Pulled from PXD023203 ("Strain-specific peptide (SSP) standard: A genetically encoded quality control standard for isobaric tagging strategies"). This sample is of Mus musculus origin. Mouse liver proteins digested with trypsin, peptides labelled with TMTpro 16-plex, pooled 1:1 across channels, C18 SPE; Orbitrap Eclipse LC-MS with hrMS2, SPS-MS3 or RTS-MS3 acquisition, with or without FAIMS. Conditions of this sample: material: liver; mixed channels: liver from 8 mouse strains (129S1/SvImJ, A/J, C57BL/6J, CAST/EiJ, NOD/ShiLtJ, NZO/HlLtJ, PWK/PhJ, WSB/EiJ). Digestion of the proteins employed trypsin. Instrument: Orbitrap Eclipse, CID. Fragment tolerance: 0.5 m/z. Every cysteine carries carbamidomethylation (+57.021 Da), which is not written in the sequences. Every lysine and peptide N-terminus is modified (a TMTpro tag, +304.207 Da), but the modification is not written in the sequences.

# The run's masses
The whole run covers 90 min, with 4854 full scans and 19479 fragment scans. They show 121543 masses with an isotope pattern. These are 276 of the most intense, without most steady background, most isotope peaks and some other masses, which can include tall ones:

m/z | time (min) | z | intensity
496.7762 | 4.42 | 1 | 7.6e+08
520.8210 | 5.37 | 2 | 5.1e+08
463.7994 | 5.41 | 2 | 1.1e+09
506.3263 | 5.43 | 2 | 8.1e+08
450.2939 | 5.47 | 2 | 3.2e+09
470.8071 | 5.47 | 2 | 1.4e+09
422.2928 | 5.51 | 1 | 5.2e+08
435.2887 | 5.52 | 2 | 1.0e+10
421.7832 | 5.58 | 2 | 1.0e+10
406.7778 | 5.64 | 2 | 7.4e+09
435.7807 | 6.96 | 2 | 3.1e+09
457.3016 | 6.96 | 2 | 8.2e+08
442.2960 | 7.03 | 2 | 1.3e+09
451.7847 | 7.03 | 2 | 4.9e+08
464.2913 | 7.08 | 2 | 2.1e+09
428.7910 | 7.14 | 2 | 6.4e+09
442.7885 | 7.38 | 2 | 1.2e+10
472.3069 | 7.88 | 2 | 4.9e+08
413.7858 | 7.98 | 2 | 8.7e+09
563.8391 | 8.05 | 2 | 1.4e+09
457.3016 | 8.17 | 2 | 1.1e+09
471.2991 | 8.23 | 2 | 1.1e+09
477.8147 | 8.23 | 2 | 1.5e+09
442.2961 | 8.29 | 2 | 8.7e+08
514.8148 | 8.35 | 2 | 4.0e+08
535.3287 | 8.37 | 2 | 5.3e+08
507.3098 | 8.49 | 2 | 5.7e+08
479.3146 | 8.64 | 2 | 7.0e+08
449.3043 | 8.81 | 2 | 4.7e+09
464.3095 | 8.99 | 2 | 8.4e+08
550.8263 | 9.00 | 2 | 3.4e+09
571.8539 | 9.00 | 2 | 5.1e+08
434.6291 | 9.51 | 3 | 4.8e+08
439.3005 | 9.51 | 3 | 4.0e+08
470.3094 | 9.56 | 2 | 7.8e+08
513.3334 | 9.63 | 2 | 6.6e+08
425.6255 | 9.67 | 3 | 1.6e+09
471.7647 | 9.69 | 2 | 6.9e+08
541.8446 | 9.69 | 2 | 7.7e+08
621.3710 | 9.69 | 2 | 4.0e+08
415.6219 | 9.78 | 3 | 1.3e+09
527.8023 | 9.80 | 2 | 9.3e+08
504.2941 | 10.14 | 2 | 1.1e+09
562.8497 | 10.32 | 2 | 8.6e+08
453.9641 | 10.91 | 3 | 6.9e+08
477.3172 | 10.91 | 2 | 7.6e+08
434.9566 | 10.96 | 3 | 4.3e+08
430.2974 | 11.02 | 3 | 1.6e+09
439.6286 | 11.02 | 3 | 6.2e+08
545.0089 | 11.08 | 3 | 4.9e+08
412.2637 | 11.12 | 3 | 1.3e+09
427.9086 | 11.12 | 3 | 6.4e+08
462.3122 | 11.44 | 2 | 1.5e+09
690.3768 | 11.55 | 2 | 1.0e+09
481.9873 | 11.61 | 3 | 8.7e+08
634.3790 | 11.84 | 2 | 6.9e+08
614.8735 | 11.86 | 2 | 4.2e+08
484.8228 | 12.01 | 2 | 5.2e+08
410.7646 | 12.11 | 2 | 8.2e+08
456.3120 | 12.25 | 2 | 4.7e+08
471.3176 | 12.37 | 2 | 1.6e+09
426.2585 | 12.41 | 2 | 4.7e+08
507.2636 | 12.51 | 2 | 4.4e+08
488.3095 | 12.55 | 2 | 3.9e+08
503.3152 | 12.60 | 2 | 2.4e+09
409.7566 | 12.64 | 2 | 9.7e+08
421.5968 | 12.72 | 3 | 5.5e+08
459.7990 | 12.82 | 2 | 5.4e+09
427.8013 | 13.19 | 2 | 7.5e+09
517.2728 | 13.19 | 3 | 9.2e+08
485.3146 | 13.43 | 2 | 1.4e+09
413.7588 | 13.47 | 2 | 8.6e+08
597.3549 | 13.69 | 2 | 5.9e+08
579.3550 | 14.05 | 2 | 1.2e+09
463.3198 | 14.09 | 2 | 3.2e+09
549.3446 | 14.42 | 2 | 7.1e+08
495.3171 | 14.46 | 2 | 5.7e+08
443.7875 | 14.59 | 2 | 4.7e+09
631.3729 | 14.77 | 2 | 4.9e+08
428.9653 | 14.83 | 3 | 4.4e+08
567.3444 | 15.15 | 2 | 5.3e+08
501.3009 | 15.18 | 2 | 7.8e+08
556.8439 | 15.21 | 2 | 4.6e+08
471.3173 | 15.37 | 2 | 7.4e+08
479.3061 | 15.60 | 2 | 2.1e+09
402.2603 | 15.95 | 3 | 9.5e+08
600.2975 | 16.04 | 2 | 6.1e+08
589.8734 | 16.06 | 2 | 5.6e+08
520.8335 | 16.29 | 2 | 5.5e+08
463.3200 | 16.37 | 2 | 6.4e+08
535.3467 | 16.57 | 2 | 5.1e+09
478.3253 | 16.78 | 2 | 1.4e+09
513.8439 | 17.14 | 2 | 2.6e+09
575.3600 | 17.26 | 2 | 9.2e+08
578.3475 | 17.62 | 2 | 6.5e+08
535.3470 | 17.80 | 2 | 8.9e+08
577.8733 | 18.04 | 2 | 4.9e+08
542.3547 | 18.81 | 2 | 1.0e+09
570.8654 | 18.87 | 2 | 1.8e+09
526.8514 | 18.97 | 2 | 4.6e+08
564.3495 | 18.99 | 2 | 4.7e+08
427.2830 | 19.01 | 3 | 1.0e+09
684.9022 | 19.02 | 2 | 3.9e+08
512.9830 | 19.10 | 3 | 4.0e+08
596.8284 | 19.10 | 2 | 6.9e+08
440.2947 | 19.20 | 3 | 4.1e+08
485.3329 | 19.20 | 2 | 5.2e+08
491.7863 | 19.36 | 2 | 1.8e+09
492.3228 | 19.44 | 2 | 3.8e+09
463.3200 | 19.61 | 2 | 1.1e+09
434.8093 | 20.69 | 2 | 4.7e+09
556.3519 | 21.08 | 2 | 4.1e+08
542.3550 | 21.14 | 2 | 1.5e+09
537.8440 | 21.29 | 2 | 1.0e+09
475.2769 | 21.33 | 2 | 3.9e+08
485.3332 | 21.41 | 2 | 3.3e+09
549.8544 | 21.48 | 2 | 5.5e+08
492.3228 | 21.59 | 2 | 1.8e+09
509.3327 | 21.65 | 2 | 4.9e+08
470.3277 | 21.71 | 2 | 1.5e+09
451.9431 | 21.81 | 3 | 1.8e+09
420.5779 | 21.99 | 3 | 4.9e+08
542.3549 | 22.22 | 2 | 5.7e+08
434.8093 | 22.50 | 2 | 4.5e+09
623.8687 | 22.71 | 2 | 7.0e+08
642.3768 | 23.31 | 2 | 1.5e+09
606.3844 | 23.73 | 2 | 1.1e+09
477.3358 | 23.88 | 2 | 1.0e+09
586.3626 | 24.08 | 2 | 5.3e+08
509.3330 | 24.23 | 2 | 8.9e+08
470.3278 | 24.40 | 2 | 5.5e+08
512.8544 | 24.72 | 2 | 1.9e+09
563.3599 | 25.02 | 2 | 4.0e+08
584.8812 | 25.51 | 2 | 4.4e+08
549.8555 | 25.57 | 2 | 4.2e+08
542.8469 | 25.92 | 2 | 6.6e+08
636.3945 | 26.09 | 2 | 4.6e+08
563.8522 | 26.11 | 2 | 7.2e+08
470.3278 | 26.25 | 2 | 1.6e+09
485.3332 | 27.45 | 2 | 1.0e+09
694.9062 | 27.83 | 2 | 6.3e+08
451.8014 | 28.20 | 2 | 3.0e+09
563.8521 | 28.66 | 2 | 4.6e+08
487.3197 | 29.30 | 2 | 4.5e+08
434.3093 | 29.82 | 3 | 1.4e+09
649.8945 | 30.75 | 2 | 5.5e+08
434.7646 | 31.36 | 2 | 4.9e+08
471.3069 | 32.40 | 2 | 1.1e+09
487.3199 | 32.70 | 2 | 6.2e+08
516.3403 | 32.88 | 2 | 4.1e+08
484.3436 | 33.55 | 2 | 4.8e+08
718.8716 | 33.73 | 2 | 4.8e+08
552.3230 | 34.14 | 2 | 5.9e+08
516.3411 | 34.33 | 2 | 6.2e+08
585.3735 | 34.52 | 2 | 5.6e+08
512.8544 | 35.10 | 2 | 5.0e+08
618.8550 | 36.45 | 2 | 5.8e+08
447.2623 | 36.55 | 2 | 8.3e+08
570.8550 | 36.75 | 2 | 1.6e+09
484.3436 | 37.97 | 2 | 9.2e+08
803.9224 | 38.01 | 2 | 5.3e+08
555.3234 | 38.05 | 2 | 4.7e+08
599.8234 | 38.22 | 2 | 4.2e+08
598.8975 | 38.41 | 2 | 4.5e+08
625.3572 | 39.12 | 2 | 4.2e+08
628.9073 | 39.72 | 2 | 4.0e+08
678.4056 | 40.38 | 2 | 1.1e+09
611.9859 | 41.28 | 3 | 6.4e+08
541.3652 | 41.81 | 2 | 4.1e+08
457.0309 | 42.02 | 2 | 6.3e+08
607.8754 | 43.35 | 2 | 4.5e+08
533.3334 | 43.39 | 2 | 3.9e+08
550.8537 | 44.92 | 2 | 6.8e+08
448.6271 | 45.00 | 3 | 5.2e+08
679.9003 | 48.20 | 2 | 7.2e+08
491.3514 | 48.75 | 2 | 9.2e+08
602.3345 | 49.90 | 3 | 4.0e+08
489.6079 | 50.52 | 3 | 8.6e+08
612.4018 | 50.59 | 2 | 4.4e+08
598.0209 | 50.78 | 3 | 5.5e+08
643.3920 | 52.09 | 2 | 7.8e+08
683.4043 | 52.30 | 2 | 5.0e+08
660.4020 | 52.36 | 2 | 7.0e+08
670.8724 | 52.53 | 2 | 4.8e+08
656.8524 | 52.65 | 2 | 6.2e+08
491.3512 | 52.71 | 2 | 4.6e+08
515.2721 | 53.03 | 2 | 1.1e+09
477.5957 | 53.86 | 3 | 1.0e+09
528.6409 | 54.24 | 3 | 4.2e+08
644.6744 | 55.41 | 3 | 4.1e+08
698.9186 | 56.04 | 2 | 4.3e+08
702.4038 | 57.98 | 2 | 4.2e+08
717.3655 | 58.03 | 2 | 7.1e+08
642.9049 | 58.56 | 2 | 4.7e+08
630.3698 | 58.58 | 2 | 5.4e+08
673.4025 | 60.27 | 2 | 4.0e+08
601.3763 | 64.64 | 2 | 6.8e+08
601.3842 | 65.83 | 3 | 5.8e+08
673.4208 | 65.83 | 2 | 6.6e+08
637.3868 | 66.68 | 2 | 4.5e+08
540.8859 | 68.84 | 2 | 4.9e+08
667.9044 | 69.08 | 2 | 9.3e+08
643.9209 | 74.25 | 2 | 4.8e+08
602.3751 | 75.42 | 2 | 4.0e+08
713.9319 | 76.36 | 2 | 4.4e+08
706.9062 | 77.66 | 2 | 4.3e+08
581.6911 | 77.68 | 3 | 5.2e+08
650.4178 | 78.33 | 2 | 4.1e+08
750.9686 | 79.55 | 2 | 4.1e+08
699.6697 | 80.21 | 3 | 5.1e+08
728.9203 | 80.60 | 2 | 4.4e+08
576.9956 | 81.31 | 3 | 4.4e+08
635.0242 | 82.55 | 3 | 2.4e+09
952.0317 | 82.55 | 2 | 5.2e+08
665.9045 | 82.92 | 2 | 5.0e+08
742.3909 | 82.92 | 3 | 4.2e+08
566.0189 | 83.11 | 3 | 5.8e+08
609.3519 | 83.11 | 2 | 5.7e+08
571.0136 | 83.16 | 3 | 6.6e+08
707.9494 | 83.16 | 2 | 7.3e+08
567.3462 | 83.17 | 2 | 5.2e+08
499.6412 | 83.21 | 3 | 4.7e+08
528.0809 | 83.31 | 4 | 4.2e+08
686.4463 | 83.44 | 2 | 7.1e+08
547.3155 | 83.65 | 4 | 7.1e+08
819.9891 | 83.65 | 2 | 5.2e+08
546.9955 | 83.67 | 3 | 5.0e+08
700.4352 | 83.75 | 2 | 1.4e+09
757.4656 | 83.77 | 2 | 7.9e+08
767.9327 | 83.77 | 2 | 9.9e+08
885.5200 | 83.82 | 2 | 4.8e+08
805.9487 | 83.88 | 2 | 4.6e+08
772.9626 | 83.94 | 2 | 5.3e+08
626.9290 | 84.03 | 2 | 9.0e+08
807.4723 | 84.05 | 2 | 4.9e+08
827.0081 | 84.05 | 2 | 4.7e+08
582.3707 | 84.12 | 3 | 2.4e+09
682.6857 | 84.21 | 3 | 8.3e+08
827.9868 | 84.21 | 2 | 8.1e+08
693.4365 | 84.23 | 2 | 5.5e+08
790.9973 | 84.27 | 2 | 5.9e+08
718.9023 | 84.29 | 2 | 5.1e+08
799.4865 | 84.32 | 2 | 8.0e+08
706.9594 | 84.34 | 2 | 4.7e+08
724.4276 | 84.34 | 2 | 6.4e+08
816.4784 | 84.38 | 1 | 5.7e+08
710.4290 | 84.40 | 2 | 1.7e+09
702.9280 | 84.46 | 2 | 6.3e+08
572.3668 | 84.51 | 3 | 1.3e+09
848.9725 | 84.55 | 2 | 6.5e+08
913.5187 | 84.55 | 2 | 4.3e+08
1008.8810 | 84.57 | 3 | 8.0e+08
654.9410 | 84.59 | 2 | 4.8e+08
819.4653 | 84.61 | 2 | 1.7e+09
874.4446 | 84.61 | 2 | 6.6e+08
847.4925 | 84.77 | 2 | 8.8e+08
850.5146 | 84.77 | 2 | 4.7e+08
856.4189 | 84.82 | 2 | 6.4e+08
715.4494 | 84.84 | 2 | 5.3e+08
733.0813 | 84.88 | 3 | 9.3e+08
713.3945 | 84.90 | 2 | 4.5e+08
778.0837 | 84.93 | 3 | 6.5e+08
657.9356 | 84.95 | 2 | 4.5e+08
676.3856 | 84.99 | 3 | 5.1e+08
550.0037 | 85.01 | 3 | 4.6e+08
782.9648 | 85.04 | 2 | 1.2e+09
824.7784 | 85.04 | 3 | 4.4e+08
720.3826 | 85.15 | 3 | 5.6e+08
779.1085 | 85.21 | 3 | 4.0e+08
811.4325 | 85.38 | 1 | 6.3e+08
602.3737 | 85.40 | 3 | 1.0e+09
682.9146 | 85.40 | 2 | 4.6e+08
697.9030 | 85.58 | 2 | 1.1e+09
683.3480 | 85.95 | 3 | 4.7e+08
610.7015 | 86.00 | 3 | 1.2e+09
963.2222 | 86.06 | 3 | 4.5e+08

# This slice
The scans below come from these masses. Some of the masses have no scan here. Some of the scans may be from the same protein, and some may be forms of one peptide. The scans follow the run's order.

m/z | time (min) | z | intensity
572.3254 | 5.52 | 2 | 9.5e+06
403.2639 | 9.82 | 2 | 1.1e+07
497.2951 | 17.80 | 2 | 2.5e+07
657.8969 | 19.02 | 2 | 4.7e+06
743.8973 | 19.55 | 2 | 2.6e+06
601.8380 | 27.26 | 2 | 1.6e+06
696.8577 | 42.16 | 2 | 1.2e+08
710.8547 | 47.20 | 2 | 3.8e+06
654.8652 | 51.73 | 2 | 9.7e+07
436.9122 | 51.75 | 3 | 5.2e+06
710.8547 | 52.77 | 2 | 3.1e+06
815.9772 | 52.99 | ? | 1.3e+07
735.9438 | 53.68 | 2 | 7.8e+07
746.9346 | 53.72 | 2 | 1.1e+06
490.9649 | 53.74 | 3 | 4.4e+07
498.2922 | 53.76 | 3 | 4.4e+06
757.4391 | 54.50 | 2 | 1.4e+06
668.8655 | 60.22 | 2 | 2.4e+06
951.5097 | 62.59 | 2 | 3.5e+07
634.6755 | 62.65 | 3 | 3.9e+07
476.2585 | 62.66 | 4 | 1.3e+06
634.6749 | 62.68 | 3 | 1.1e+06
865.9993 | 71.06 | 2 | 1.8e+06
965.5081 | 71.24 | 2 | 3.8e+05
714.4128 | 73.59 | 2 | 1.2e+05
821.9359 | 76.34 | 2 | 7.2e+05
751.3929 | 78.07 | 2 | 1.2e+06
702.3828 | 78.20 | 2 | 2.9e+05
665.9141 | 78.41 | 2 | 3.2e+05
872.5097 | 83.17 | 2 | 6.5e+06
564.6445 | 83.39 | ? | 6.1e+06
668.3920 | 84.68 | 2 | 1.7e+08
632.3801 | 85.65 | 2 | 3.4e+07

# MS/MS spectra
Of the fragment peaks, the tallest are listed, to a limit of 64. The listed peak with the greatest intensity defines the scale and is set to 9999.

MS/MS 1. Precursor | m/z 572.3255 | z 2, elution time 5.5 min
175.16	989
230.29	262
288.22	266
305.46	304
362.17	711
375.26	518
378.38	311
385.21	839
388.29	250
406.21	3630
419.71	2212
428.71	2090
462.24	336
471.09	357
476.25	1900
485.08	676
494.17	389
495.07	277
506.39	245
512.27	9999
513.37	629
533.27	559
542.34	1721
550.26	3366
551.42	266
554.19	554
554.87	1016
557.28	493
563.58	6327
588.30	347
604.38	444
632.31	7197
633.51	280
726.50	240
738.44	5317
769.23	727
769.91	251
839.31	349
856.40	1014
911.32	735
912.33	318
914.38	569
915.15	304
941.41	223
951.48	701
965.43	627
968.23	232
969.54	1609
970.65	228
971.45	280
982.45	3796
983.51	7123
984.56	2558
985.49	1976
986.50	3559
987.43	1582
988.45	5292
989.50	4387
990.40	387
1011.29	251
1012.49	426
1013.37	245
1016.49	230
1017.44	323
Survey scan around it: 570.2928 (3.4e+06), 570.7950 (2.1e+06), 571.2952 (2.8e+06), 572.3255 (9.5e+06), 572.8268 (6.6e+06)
Candidate: TPEHSIR
Estimated confidence: very likely
Protein: UDP-glucuronosyltransferase 1A9 (Ugt1a9, Q62452)
Peak annotations:
y4: 512.27
b3: 632.31
prec-H2O++: 563.58
y6: 738.44
b1: 406.21
b5-H2O++: 419.71
b5++: 428.71
b6-H2O++: 476.25
b6: 969.54
b5: 856.40
y1: 175.16
b4++: 385.21
b6-H2O: 951.48
y4 13C: 513.37
y3: 375.26
a3: 604.38
y4-H2O: 494.17
a1: 378.38
y2: 288.22
b6 13C: 970.65

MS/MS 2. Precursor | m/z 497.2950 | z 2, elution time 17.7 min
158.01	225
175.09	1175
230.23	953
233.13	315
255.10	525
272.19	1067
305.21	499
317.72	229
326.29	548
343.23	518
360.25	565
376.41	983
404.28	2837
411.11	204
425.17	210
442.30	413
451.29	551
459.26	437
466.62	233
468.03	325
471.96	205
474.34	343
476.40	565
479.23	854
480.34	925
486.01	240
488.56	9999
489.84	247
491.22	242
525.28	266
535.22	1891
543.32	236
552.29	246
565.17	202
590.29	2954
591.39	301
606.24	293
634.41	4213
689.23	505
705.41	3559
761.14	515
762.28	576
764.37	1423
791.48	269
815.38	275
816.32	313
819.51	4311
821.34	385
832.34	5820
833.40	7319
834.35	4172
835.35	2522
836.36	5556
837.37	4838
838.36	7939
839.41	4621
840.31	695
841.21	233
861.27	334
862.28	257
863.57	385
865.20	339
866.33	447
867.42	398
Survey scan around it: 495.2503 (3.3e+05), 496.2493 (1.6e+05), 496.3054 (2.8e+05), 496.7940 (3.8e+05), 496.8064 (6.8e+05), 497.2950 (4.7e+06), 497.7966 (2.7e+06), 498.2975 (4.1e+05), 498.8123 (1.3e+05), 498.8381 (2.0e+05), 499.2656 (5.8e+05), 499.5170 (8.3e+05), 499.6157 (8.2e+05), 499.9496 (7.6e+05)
Candidate: VMVAGGR
Estimated confidence: near certain
Protein: Flotillin-1 (Flot1, O08917)
Peak annotations:
prec-H2O++: 488.56
b6: 819.51
b3: 634.41
b4: 705.41
y6: 590.29
b1: 404.28
b2: 535.22
y1: 175.09
y3-NH3: 272.19
a1: 376.41
y5++: 230.23
y4: 360.25
y4-NH3: 343.23
y5: 459.26
y5-NH3: 442.30
y6 13C: 591.39
a6: 791.48

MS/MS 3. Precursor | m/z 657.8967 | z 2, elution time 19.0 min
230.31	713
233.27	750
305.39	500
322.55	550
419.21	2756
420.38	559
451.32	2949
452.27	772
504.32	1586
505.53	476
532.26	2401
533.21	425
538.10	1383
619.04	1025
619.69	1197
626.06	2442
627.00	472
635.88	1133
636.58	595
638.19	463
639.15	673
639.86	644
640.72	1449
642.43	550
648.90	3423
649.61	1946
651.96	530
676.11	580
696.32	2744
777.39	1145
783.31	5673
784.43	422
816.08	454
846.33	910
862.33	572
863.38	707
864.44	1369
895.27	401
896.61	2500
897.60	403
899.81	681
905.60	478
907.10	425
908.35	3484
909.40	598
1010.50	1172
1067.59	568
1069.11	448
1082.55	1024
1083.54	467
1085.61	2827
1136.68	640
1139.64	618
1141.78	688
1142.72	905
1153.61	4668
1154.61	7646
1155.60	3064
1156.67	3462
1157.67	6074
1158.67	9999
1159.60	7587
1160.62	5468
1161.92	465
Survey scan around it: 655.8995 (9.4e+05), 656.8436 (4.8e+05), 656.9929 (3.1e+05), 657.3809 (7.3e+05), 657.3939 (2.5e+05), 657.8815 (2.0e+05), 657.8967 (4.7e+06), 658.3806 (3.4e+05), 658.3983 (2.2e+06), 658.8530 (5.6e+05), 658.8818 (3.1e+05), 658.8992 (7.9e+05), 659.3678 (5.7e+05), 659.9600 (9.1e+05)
Candidate: NISGTSK
Estimated confidence: near certain
Protein: 5-aminolevulinate synthase, non-specific, mitochondrial (Alas1, Q8VC19) (or a close relative)
Peak annotations:
y5: 783.31
prec-H2O++: 648.90
y1: 451.32
b1: 419.21
y4: 696.32
y6: 896.61
b2: 532.26
a2: 504.32
y2: 538.10
b6: 864.44
b5: 777.39
b3: 619.04
b6-H2O: 846.33
y1 13C: 452.27
b1 13C: 420.38
b2 13C: 533.21
y5 13C: 784.43
y6 13C: 897.60

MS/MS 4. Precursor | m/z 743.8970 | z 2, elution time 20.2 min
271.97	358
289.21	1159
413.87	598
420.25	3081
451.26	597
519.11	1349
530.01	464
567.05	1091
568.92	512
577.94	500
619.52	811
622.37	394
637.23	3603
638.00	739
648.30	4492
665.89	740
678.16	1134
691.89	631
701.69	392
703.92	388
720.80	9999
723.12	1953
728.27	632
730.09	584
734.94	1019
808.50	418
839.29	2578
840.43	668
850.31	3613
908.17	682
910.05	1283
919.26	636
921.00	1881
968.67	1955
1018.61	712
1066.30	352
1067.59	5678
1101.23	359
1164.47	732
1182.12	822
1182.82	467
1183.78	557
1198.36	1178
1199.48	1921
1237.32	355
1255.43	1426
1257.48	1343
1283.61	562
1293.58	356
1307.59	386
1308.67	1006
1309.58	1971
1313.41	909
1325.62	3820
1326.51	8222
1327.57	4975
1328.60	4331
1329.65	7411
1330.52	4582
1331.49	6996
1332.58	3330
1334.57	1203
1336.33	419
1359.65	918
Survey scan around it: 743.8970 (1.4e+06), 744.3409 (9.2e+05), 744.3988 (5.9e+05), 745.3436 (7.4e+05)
Candidate: DVESDS(+27.99)AK
Estimated confidence: very likely
Protein: Protein disulfide-isomerase (P4hb, P09103)
Peak annotations:
y7: 1067.59
b3: 648.30
b5: 850.31
y3: 637.23
b1: 420.25
y5: 839.29
y6: 968.67
b2: 519.11
prec-H2O++: 734.94
y5 13C: 840.43
y1: 451.26

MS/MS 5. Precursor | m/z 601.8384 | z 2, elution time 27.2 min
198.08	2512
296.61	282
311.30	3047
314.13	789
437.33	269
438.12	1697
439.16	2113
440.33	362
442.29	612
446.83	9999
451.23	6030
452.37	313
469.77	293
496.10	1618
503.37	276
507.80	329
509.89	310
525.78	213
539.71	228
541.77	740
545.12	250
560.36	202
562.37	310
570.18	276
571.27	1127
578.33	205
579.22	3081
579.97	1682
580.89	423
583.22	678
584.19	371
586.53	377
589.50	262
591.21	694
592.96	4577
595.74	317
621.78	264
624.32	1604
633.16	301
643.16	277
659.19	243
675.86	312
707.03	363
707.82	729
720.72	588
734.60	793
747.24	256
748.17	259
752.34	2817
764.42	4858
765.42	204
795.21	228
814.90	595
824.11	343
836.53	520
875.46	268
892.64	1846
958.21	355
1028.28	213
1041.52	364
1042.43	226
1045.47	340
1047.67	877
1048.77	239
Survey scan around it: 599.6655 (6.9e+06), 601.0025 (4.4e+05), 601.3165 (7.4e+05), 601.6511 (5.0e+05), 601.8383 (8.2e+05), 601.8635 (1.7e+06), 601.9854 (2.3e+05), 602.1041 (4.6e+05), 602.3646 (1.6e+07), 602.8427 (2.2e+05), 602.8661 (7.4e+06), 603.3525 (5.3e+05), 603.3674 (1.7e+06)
Candidate: no peptide assigned

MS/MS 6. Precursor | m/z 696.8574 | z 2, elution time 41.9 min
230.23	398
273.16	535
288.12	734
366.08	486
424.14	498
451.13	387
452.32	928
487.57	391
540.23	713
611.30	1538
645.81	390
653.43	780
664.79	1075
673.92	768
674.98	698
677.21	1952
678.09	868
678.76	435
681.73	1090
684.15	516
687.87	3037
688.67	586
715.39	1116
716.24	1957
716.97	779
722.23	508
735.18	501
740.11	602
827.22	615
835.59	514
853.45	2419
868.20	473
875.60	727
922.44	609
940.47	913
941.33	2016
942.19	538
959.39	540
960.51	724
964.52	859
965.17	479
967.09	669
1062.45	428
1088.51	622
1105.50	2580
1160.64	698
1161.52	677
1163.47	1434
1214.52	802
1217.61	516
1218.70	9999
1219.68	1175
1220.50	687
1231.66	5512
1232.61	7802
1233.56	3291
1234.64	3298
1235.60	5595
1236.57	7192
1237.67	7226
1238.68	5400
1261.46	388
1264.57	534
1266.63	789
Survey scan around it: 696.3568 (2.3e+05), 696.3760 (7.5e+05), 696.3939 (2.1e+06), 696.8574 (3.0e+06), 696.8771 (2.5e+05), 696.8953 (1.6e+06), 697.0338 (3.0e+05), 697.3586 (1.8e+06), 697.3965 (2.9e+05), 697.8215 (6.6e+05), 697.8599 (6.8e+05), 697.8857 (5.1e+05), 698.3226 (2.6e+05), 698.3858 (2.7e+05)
Candidate: FNSSISYDR
Estimated confidence: near certain
Protein: Argininosuccinate lyase (Asl, Q91YI0)
Peak annotations:
b8: 1218.70
prec-H2O++: 687.87
b5: 853.45
y8: 941.33
b8 13C: 1219.68
b1: 452.32
b6: 940.47
y4: 540.23
b6-H2O: 922.44
y8 13C: 942.19
y2-NH3: 273.16
b5-H2O: 835.59
a1: 424.14

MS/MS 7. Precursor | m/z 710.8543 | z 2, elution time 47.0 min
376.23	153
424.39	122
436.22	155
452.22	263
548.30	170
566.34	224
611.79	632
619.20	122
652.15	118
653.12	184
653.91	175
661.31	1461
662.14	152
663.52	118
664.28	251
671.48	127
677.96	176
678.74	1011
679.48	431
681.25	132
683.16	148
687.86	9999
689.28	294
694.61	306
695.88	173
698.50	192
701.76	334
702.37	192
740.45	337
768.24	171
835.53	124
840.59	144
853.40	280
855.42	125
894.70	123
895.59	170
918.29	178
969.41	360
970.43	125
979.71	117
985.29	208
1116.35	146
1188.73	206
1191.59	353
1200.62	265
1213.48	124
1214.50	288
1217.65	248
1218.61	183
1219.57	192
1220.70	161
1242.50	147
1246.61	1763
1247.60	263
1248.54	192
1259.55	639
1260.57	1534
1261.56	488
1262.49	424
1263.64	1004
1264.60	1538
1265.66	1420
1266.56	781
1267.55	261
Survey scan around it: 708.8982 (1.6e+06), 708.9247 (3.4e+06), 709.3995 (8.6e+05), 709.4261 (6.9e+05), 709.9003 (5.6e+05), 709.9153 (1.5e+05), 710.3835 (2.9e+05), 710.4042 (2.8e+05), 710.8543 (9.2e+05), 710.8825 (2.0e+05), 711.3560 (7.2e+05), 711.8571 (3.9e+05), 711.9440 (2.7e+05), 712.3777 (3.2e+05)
Candidate: FNSSIS(+27.99)YDR
Estimated confidence: toss-up
Protein: Argininosuccinate lyase (Asl, Q91YI0), if the peptide is right
Peak annotations:
b8: 1246.61
y8: 969.41
b4: 740.45
prec-H2O++: 701.76
b5: 853.40
b8 13C: 1247.60
b1: 452.22
y5-NH3: 664.28
b2: 566.34
y8 13C: 970.43

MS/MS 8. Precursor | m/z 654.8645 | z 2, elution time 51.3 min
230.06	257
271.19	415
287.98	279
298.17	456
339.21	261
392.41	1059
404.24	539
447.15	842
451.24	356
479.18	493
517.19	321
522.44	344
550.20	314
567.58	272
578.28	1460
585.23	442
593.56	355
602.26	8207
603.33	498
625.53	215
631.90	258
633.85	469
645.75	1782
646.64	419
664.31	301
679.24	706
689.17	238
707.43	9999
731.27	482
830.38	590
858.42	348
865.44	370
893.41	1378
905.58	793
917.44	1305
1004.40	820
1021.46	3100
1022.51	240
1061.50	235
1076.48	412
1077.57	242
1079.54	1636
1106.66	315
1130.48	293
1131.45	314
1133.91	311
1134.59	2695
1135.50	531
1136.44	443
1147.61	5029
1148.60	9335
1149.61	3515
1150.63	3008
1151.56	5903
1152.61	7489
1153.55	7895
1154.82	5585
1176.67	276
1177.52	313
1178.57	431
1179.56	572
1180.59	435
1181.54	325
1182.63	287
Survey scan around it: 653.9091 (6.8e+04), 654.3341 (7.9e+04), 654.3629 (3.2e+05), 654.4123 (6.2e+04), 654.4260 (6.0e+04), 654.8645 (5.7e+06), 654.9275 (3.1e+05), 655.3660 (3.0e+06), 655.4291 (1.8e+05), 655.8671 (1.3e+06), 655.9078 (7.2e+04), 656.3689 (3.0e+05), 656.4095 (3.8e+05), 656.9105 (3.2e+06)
Candidate: SSVEWQIR
Estimated confidence: near certain
Protein: Argininosuccinate lyase (Asl, Q91YI0)
Peak annotations:
b4: 707.43
y4: 602.26
b6: 1021.46
b7: 1134.59
prec-H2O++: 645.75
b3: 578.28
b5: 893.41
y7: 917.44
b6-NH3: 1004.40
y6: 830.38
b7 13C: 1135.50
y4 13C: 603.33
b2: 479.18
y5: 731.27
y4-NH3: 585.23
y2-NH3: 271.19
a5: 865.44
a2: 451.24
a3: 550.20
b6 13C: 1022.51

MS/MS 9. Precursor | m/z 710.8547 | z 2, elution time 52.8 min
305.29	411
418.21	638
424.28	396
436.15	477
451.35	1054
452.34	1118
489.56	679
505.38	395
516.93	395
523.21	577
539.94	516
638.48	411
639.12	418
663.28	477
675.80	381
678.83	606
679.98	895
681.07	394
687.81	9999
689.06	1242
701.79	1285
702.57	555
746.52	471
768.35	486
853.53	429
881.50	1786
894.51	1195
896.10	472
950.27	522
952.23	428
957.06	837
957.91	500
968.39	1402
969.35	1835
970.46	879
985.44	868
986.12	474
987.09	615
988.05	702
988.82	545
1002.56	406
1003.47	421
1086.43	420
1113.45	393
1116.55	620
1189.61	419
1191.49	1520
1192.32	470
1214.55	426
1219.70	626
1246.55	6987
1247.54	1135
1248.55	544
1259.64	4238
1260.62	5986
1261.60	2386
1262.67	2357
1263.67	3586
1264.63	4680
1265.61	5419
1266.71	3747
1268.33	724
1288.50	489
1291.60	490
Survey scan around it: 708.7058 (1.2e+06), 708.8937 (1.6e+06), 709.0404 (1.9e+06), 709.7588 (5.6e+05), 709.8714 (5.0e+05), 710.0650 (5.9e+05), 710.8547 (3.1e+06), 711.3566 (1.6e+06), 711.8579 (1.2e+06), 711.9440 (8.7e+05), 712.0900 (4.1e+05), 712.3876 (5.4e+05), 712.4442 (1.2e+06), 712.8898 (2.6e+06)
Against scan 6, the neutral mass is about 27.99 Da heavier. Shared peaks include that scan's b1. Moved by the same mass: scan 6's b5 to 881.50, b6 to 968.39, b8 to 1246.55, y8 to 969.35.
Candidate: FNS(+27.99)SISYDR
Estimated confidence: likely
Also possible: FNSS(+27.99)ISYDR (long shot)
Protein: Argininosuccinate lyase (Asl, Q91YI0)
Peak annotations (best match):
b8: 1246.55
y8: 969.35
b5: 881.50
b6: 968.39
prec-H2O++: 701.79
b8 13C: 1247.54
b1: 452.34
y8 13C: 970.46
y4-NH3: 523.21
b4: 768.35
b3-H2O: 663.28
y3-NH3: 436.15
a5: 853.53
a1: 424.28
b7-H2O: 1113.45

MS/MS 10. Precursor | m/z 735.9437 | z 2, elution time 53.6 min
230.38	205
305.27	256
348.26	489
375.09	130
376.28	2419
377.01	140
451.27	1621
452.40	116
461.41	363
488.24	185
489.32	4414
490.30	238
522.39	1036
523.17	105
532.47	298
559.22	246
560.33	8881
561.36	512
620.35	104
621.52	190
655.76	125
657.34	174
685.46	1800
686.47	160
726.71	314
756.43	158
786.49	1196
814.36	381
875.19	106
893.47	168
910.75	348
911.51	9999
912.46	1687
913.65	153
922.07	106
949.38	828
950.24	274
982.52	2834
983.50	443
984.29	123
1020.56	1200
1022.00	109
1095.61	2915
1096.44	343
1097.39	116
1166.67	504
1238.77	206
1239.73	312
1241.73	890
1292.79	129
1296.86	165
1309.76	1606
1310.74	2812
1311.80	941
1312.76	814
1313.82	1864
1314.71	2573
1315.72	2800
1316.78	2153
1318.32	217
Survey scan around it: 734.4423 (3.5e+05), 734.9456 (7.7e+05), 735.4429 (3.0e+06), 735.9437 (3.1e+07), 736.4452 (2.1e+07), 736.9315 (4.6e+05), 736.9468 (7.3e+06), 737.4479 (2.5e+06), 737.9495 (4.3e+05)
Candidate: ALAPEYAK
Estimated confidence: near certain
Protein: Protein disulfide-isomerase (P4hb, P09103)
Peak annotations:
y5: 911.51
b3: 560.33
b2: 489.32
y7: 1095.61
y6: 982.52
b1: 376.28
y3: 685.46
y5 13C: 912.46
y1: 451.27
b7: 1020.56
b5: 786.49
y2: 522.39
b6: 949.38
b3 13C: 561.36
a1: 348.26
y6 13C: 983.50
y4: 814.36
a2: 461.41
y7 13C: 1096.44
a3: 532.47
b6 13C: 950.24
b2 13C: 490.30
y5-H2O: 893.47
y3 13C: 686.47
y1 13C: 452.40

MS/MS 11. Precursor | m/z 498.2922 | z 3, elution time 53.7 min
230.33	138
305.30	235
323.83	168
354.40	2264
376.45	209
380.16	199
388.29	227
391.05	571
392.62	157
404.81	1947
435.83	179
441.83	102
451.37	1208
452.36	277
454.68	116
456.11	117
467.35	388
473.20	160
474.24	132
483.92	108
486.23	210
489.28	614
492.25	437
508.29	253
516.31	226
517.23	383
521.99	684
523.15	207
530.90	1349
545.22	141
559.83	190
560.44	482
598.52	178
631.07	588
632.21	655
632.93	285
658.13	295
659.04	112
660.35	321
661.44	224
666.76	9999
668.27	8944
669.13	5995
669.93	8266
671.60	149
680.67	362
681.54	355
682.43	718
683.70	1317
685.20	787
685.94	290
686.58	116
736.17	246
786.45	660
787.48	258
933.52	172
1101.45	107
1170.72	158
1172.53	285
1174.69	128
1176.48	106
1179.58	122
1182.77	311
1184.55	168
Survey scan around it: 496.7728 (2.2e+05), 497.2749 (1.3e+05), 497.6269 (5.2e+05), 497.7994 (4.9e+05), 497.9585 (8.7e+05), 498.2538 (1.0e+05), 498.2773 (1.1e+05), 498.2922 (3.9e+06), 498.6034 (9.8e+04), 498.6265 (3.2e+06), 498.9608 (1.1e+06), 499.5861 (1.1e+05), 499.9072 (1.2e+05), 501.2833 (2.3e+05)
Relative to scan 10, the neutral mass is about 21.98 Da heavier. The peaks in common include that scan's b2, b3, y1 and y3.
Candidate: ALAPEYAK with a sodium ion in place of a proton (+21.982 Da); the site is not settled
Estimated confidence: very likely
Protein: Protein disulfide-isomerase (P4hb, P09103)
Peak annotations:
y3-NH3: 668.27
b5++: 404.81
y1: 451.37
y3: 685.20
b2: 489.28
b3: 560.44
y5++: 467.35
y1 13C: 452.36
b6++: 486.23

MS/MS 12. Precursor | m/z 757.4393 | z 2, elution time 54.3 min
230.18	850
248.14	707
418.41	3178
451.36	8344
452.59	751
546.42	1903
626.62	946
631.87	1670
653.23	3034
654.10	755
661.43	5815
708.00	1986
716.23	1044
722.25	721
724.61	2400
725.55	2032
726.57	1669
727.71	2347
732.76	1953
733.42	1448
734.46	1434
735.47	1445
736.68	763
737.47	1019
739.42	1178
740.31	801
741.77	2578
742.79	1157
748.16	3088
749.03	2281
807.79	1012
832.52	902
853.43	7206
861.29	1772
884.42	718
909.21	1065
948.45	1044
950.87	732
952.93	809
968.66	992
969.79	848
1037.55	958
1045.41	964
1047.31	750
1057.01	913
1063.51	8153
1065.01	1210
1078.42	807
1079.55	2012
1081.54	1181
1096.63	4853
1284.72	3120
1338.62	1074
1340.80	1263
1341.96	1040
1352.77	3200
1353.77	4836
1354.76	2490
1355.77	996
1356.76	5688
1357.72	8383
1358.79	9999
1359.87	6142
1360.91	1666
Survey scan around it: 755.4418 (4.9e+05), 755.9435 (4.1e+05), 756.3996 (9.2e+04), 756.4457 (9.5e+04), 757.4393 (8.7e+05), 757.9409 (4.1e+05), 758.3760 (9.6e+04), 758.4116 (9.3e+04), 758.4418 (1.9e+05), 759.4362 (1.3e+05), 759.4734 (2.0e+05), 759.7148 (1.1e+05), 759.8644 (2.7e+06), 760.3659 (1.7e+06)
Candidate: IQDSLSDK
Estimated confidence: very likely
Peak annotations:
y1: 451.36
b7: 1063.51
y5: 853.43
b3: 661.43
y7: 1096.63
b1: 418.41
y3: 653.23
y7-NH3: 1079.55
b2: 546.42
b6: 948.45
y6: 968.66
y3 13C: 654.10

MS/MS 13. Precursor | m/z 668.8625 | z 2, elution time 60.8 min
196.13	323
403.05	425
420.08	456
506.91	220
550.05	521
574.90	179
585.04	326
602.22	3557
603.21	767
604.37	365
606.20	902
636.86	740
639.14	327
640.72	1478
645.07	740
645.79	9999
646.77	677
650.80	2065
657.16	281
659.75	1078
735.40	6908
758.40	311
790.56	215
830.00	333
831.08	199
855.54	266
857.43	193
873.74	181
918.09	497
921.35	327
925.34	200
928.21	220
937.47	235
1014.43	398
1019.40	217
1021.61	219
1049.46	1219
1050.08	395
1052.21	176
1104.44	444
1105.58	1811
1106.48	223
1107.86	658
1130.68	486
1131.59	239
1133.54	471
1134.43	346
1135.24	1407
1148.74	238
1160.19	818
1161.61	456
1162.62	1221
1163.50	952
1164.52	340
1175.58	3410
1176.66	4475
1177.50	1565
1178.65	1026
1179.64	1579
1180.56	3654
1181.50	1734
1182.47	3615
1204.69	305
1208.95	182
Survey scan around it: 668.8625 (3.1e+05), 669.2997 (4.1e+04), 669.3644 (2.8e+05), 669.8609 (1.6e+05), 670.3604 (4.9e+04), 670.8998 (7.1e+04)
Against scan 8, this peptide measures about 28.00 Da heavier. Recurring here: scan 8's y4. Shifted by that mass: scan 8's b3 to 606.20, b4 to 735.40, b5 to 921.35, b6 to 1049.46, b7 to 1162.62.
Candidate: S(+27.99)SVEWQIR
Estimated confidence: likely
Also possible: SS(+27.99)VEWQIR (long shot)
Protein: Argininosuccinate lyase (Asl, Q91YI0)
Peak annotations (best match):
b4: 735.40
y4: 602.22
b7: 1162.62
b6: 1049.46
prec-H2O++: 659.75
b7 13C: 1163.50
b3: 606.20
y4 13C: 603.21
b1: 420.08
b5: 921.35

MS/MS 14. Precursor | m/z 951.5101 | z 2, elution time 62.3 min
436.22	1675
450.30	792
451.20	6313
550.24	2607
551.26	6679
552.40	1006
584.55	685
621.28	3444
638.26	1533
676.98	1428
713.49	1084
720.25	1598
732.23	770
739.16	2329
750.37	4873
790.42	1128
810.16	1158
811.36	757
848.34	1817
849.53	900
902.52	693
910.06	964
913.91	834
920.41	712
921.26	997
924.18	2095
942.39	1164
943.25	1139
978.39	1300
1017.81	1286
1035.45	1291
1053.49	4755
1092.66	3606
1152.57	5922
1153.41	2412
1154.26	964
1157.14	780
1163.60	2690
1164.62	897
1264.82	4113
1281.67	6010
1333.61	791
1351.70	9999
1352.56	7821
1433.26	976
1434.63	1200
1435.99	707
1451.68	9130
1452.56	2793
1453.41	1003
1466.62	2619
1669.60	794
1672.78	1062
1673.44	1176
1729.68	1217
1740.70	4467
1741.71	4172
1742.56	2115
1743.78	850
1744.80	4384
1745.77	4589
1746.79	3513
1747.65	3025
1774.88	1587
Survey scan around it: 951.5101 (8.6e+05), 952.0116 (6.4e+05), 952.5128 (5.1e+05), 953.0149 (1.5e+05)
Candidate: MDSTANEVEAVK
Estimated confidence: near certain
Protein: Protein disulfide-isomerase (P4hb, P09103)
Peak annotations:
y10: 1351.70
b11: 1451.68
b2: 551.26
y1: 451.20
b9: 1281.67
b8: 1152.57
y4: 750.37
b7: 1053.49
y9: 1264.82
y7: 1092.66
y3: 621.28
b11 13C: 1452.56
y8: 1163.60
y11: 1466.62
y2: 550.24
b8 13C: 1153.41
b4: 739.16
b6: 924.18
b1: 436.22
b3: 638.26
y6: 978.39
b7-H2O: 1035.45
b11-NH3: 1434.63
prec-H2O++: 942.39
b5: 810.16
b2 13C: 552.40
y8 13C: 1164.62
y10-H2O: 1333.61
y4-H2O: 732.23
b5 13C: 811.36

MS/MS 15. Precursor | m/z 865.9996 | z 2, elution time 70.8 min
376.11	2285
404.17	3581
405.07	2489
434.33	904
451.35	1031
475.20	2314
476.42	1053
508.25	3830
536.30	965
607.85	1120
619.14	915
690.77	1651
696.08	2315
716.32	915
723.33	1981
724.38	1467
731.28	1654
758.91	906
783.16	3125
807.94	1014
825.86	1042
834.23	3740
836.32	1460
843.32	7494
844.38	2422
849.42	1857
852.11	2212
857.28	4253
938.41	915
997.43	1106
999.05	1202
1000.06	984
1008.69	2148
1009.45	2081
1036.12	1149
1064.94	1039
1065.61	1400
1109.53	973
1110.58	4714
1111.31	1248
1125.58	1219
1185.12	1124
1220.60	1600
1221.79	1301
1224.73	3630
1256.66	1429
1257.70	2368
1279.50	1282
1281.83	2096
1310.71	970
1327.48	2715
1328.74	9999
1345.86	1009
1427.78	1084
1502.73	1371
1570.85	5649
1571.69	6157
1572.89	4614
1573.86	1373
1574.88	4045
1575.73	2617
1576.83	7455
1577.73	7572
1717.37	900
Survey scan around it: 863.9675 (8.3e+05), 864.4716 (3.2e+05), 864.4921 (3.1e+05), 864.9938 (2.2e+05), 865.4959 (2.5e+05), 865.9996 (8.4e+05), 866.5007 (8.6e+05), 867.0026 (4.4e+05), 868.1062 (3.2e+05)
Candidate: VAFTGS(+27.99)TQVGK
Estimated confidence: likely
Also possible: VAFTGST(+27.99)QVGK (long shot)
Protein: Aldehyde dehydrogenase 1A1 (Aldh1a1, P24549)
Peak annotations (best match):
prec-H2O++: 857.28
y2: 508.25
b1: 404.17
y10: 1327.48
b2: 475.20
a1: 376.11
b4: 723.33
y5: 836.32
y9: 1256.66
y1: 451.35
y8: 1109.53

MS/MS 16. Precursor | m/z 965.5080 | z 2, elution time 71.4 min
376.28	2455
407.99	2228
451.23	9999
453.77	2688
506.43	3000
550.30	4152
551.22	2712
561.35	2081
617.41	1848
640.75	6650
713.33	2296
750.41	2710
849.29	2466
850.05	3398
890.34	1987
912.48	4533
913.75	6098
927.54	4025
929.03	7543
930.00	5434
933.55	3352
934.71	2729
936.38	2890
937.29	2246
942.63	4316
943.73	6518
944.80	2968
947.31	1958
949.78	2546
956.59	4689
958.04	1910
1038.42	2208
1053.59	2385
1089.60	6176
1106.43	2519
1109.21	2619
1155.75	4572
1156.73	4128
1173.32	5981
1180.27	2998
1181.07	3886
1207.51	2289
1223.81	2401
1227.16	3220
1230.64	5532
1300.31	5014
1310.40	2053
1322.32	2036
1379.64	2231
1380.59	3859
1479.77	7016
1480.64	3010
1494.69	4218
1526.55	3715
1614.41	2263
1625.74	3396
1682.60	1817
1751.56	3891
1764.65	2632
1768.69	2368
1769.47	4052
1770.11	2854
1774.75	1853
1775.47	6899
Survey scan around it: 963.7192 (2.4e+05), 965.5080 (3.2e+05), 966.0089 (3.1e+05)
Candidate: MDS(+27.99)TANEVEAVK
Estimated confidence: toss-up
Also possible: MDST(+27.99)ANEVEAVK (long shot)
Protein: Protein disulfide-isomerase (P4hb, P09103)
Peak annotations (best match):
y1: 451.23
b11: 1479.77
prec-H2O++: 956.59
y11: 1494.69
y2: 550.30
b10: 1380.59
b11 13C: 1480.64
b2: 551.22
y4: 750.41
y10: 1379.64

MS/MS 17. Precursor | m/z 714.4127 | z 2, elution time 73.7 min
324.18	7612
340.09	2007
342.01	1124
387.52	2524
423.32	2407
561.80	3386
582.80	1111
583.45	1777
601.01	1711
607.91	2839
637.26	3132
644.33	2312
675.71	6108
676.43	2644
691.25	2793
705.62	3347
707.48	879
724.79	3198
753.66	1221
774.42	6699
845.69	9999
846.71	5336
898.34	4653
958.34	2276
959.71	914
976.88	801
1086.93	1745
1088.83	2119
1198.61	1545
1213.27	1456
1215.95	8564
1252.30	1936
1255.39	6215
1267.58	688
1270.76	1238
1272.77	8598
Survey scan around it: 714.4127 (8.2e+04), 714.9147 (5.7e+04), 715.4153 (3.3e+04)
Candidate: VTAVVALQEGH
Estimated confidence: near certain
Protein: Malonate--CoA ligase ACSF3, mitochondrial (Acsf3, Q3URE1)
Peak annotations:
b6: 845.69
b10: 1272.77
b9: 1215.95
b5: 774.42
b4: 675.71
b6 13C: 846.71
prec-H2O++: 705.62
y5: 583.45
b8: 1086.93
y7: 753.66
y3: 342.01

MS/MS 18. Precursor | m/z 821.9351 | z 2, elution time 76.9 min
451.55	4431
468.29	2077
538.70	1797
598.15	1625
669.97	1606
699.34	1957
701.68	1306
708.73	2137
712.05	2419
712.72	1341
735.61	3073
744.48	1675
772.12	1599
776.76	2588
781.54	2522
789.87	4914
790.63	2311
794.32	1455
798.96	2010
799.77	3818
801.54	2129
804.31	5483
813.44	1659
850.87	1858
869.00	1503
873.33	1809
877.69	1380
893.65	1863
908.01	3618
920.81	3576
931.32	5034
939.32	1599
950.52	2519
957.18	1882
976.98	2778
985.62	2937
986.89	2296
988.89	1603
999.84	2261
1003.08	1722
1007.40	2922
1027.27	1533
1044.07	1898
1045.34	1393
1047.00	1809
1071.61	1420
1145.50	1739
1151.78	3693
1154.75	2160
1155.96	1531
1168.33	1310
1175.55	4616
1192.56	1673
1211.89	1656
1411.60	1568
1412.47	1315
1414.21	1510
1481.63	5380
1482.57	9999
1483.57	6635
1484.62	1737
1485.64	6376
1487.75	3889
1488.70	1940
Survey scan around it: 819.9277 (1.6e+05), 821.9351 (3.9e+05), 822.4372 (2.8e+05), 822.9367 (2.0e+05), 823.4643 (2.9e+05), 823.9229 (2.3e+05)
Candidate: YT(+27.99)DTMTFK
Estimated confidence: toss-up
Protein: UDP-glucuronosyltransferase 1A9 (Ugt1a9, Q62452), if the peptide is right
Peak annotations:
y5: 931.32
y7: 1175.55
b3: 712.05
b1: 468.29
y3: 699.34
b7: 1192.56
y2: 598.15
b6-H2O: 1027.27
b6: 1045.34

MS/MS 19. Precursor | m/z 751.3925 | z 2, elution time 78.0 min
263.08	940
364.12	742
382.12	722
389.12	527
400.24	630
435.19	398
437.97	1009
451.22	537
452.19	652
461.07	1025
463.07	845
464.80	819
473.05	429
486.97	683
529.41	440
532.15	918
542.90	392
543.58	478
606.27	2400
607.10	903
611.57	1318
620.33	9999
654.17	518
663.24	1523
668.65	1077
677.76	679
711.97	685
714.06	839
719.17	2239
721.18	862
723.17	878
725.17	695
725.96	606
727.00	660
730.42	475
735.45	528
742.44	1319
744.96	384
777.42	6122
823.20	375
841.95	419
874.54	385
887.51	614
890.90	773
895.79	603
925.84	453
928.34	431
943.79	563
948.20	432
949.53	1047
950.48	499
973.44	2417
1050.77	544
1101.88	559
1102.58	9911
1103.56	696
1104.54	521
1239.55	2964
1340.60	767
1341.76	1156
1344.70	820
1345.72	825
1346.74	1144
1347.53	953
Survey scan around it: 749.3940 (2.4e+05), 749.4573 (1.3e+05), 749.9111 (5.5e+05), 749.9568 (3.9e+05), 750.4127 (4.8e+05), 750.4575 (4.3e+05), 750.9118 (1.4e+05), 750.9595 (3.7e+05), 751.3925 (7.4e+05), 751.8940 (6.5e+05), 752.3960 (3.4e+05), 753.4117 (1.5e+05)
Candidate: GVAMNPVEHPF
Estimated confidence: near certain
Protein: Large ribosomal subunit protein uL2 (Rpl8, P62918)
Peak annotations:
b9++: 620.33
b8: 1102.58
b5: 777.42
b9: 1239.55
b7: 973.44
b4: 663.24
prec-H2O++: 742.44
b2: 461.07
y2: 263.08
b3: 532.15
y3-H2O: 382.12
b8 13C: 1103.56
y6: 725.17
y3: 400.24
b6: 874.54

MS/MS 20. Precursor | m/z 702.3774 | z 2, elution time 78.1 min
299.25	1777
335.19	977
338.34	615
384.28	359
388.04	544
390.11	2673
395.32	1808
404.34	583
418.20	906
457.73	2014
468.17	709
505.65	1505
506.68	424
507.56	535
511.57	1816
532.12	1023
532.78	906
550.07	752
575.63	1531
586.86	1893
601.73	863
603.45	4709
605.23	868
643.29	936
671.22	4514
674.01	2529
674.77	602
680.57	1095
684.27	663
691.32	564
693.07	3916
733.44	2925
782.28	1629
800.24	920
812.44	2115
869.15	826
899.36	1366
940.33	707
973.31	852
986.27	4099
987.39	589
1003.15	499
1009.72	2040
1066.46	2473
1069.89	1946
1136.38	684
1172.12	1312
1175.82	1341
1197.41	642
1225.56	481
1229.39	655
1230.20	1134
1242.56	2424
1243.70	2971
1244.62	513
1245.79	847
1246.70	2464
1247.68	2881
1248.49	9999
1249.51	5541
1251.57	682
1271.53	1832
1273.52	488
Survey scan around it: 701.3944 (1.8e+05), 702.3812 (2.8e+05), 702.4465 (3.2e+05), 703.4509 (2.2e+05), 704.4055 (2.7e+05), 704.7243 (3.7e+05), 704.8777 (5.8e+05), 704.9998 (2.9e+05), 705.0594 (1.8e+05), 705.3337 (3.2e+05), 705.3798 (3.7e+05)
Candidate: ISVEFEGYR
Estimated confidence: near certain
Protein: tRNA (guanine(27)-N(2))-dimethyltransferase (Trmt1l, A2RSY6)
Peak annotations:
y5: 671.22
y8: 986.27
prec-H2O++: 693.07
b4: 733.44
a1: 390.11
b7: 1066.46
y3: 395.32
y6-H2O: 782.28
y7: 899.36
y6: 800.24
b1: 418.20
y2: 338.34
y8 13C: 987.39

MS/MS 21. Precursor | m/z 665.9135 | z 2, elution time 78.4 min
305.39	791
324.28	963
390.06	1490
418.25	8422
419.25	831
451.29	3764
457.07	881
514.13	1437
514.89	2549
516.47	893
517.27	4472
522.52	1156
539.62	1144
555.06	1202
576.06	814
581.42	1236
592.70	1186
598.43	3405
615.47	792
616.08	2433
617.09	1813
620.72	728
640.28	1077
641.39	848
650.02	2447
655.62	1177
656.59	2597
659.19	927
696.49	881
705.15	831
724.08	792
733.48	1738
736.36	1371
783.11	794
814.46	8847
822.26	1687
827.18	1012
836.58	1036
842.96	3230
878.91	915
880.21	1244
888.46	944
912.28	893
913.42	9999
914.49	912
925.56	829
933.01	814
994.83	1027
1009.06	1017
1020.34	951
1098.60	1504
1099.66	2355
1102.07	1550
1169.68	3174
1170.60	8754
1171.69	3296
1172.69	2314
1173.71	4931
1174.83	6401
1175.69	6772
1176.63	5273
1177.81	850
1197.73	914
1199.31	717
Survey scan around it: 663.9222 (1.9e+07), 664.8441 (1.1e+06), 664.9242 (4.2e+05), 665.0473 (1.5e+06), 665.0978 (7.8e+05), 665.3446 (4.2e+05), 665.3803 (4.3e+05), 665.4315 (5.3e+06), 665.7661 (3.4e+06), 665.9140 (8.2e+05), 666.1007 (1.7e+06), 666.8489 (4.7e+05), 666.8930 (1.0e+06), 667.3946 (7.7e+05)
Candidate: none found

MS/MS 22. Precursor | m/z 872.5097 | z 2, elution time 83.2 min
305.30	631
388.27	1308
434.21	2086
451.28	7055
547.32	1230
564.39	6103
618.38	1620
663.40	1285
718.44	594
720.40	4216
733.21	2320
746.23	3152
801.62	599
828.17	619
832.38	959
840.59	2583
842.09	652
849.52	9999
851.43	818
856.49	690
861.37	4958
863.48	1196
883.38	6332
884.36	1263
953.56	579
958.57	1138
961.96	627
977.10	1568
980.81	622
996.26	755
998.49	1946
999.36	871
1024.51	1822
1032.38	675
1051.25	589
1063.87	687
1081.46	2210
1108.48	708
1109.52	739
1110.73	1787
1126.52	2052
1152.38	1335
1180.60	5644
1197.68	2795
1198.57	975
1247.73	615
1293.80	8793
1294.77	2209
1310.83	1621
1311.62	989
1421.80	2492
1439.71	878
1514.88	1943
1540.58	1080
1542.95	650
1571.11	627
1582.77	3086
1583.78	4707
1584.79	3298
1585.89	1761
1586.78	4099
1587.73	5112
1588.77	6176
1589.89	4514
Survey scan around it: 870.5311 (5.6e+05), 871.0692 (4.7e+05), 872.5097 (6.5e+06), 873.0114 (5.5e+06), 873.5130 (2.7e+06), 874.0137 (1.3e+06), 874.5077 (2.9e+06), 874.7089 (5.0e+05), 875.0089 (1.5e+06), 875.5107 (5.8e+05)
Candidate: T(+27.99)IAQDYGVLK
Estimated confidence: very likely
Protein: Peroxiredoxin-1 (Prdx1, P35700)
Peak annotations:
y1: 451.28
y5: 883.38
y2: 564.39
b8: 1180.60
b5: 861.37
y4: 720.40
b4: 746.23
y8: 1197.68
b7: 1081.46
b1: 434.21
y7: 1126.52
y6: 998.49
b6: 1024.51
y9: 1310.83
b3: 618.38
y3: 663.40
y5 13C: 884.36
b2 or y2-NH3: 547.32
prec-H2O++: 863.48
y8 13C: 1198.57
y6 13C: 999.36
y7-NH3: 1109.52
y7-H2O: 1108.48
a4: 718.44

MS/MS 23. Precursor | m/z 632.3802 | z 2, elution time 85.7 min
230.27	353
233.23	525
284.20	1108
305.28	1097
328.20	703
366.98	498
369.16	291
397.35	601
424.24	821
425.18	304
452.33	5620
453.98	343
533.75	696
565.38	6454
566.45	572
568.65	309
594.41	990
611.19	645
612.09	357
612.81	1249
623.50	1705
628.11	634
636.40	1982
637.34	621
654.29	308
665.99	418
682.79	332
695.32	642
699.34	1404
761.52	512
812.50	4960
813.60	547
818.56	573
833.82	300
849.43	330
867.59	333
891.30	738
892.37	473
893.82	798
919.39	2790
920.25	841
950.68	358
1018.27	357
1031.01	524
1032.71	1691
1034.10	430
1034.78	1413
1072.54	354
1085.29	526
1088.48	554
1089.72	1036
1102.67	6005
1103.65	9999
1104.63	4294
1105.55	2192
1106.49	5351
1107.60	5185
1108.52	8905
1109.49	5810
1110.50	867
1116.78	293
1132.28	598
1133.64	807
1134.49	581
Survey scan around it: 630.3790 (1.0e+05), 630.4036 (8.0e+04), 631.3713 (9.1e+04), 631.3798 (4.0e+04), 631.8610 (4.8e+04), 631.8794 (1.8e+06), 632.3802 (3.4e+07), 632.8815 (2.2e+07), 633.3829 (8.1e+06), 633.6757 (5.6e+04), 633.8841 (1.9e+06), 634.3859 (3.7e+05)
Candidate: FLAPWIGR
Estimated confidence: near certain
Protein: Cytochrome P450 4A12A (Cyp4a12a, Q91WL5) (or a close relative)
Peak annotations:
b2: 565.38
b1: 452.33
y7: 812.50
b3: 636.40
prec-H2O++: 623.50
b6: 1032.71
y6: 699.34
b7: 1089.72
a1: 424.24
y3-NH3: 328.20
b3 13C: 637.34
b2 13C: 566.45
y7 13C: 813.60

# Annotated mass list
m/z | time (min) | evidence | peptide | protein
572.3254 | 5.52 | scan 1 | TPEHSIR | Ugt1a9
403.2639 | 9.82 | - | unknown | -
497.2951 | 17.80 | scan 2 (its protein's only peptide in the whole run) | VMVAGGR | Flot1 (rests on one peptide)
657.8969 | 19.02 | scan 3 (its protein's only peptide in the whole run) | NISGTSK | Alas1 (or a close relative) (rests on one peptide)
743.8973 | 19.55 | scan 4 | DVESDS(+27.99)AK | P4hb
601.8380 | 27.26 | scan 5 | unknown | -
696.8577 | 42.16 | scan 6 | FNSSISYDR | Asl
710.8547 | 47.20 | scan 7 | FNSSIS(+27.99)YDR (only a guess) | Asl, if the peptide is right
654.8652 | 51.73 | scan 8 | SSVEWQIR | Asl
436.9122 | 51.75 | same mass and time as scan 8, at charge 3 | SSVEWQIR | Asl
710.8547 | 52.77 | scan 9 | FNS(+27.99)SISYDR (site uncertain) | Asl
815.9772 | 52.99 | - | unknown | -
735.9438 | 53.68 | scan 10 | ALAPEYAK | P4hb
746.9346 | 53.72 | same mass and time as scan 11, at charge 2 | ALAPEYAK, carrying a sodium ion in place of a proton (+21.982 Da) at an undetermined site | P4hb
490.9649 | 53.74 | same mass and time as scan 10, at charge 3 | ALAPEYAK | P4hb
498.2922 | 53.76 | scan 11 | ALAPEYAK with a sodium ion in place of a proton (+21.982 Da) (unlocalised) | P4hb
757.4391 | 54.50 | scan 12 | IQDSLSDK | -
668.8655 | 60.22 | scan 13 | S(+27.99)SVEWQIR (site uncertain) | Asl
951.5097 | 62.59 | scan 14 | MDSTANEVEAVK | P4hb
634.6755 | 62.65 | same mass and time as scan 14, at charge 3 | MDSTANEVEAVK | P4hb
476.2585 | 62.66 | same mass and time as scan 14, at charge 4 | MDSTANEVEAVK | P4hb
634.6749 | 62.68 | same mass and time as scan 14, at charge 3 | MDSTANEVEAVK | P4hb
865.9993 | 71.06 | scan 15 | VAFTGS(+27.99)TQVGK (site uncertain) | Aldh1a1
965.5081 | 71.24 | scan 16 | MDS(+27.99)TANEVEAVK (site uncertain) | P4hb
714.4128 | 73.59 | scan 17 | VTAVVALQEGH | Acsf3
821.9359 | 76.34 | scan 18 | YT(+27.99)DTMTFK (only a guess) | Ugt1a9, if the peptide is right
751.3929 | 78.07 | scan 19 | GVAMNPVEHPF | Rpl8
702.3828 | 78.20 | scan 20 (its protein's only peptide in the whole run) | ISVEFEGYR | Trmt1l (rests on one peptide)
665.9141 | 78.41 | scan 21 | unknown | -
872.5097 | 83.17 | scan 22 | T(+27.99)IAQDYGVLK | Prdx1
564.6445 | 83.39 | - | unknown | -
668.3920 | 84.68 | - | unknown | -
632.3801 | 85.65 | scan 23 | FLAPWIGR | Cyp4a12a (or a close relative)

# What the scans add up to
- Scans 4, 10, 11, 14 and 16: 3 peptides of Protein disulfide-isomerase (P4hb, P09103). These scans cover residues 60-67, 165-172 and 427-438 of its 509 residues.
- Scans 6, 8, 9 and 13: 2 peptides of Argininosuccinate lyase (Asl, Q91YI0). These scans cover residues 24-32 and 446-453 of its 464 residues. Scan 7 may belong here too.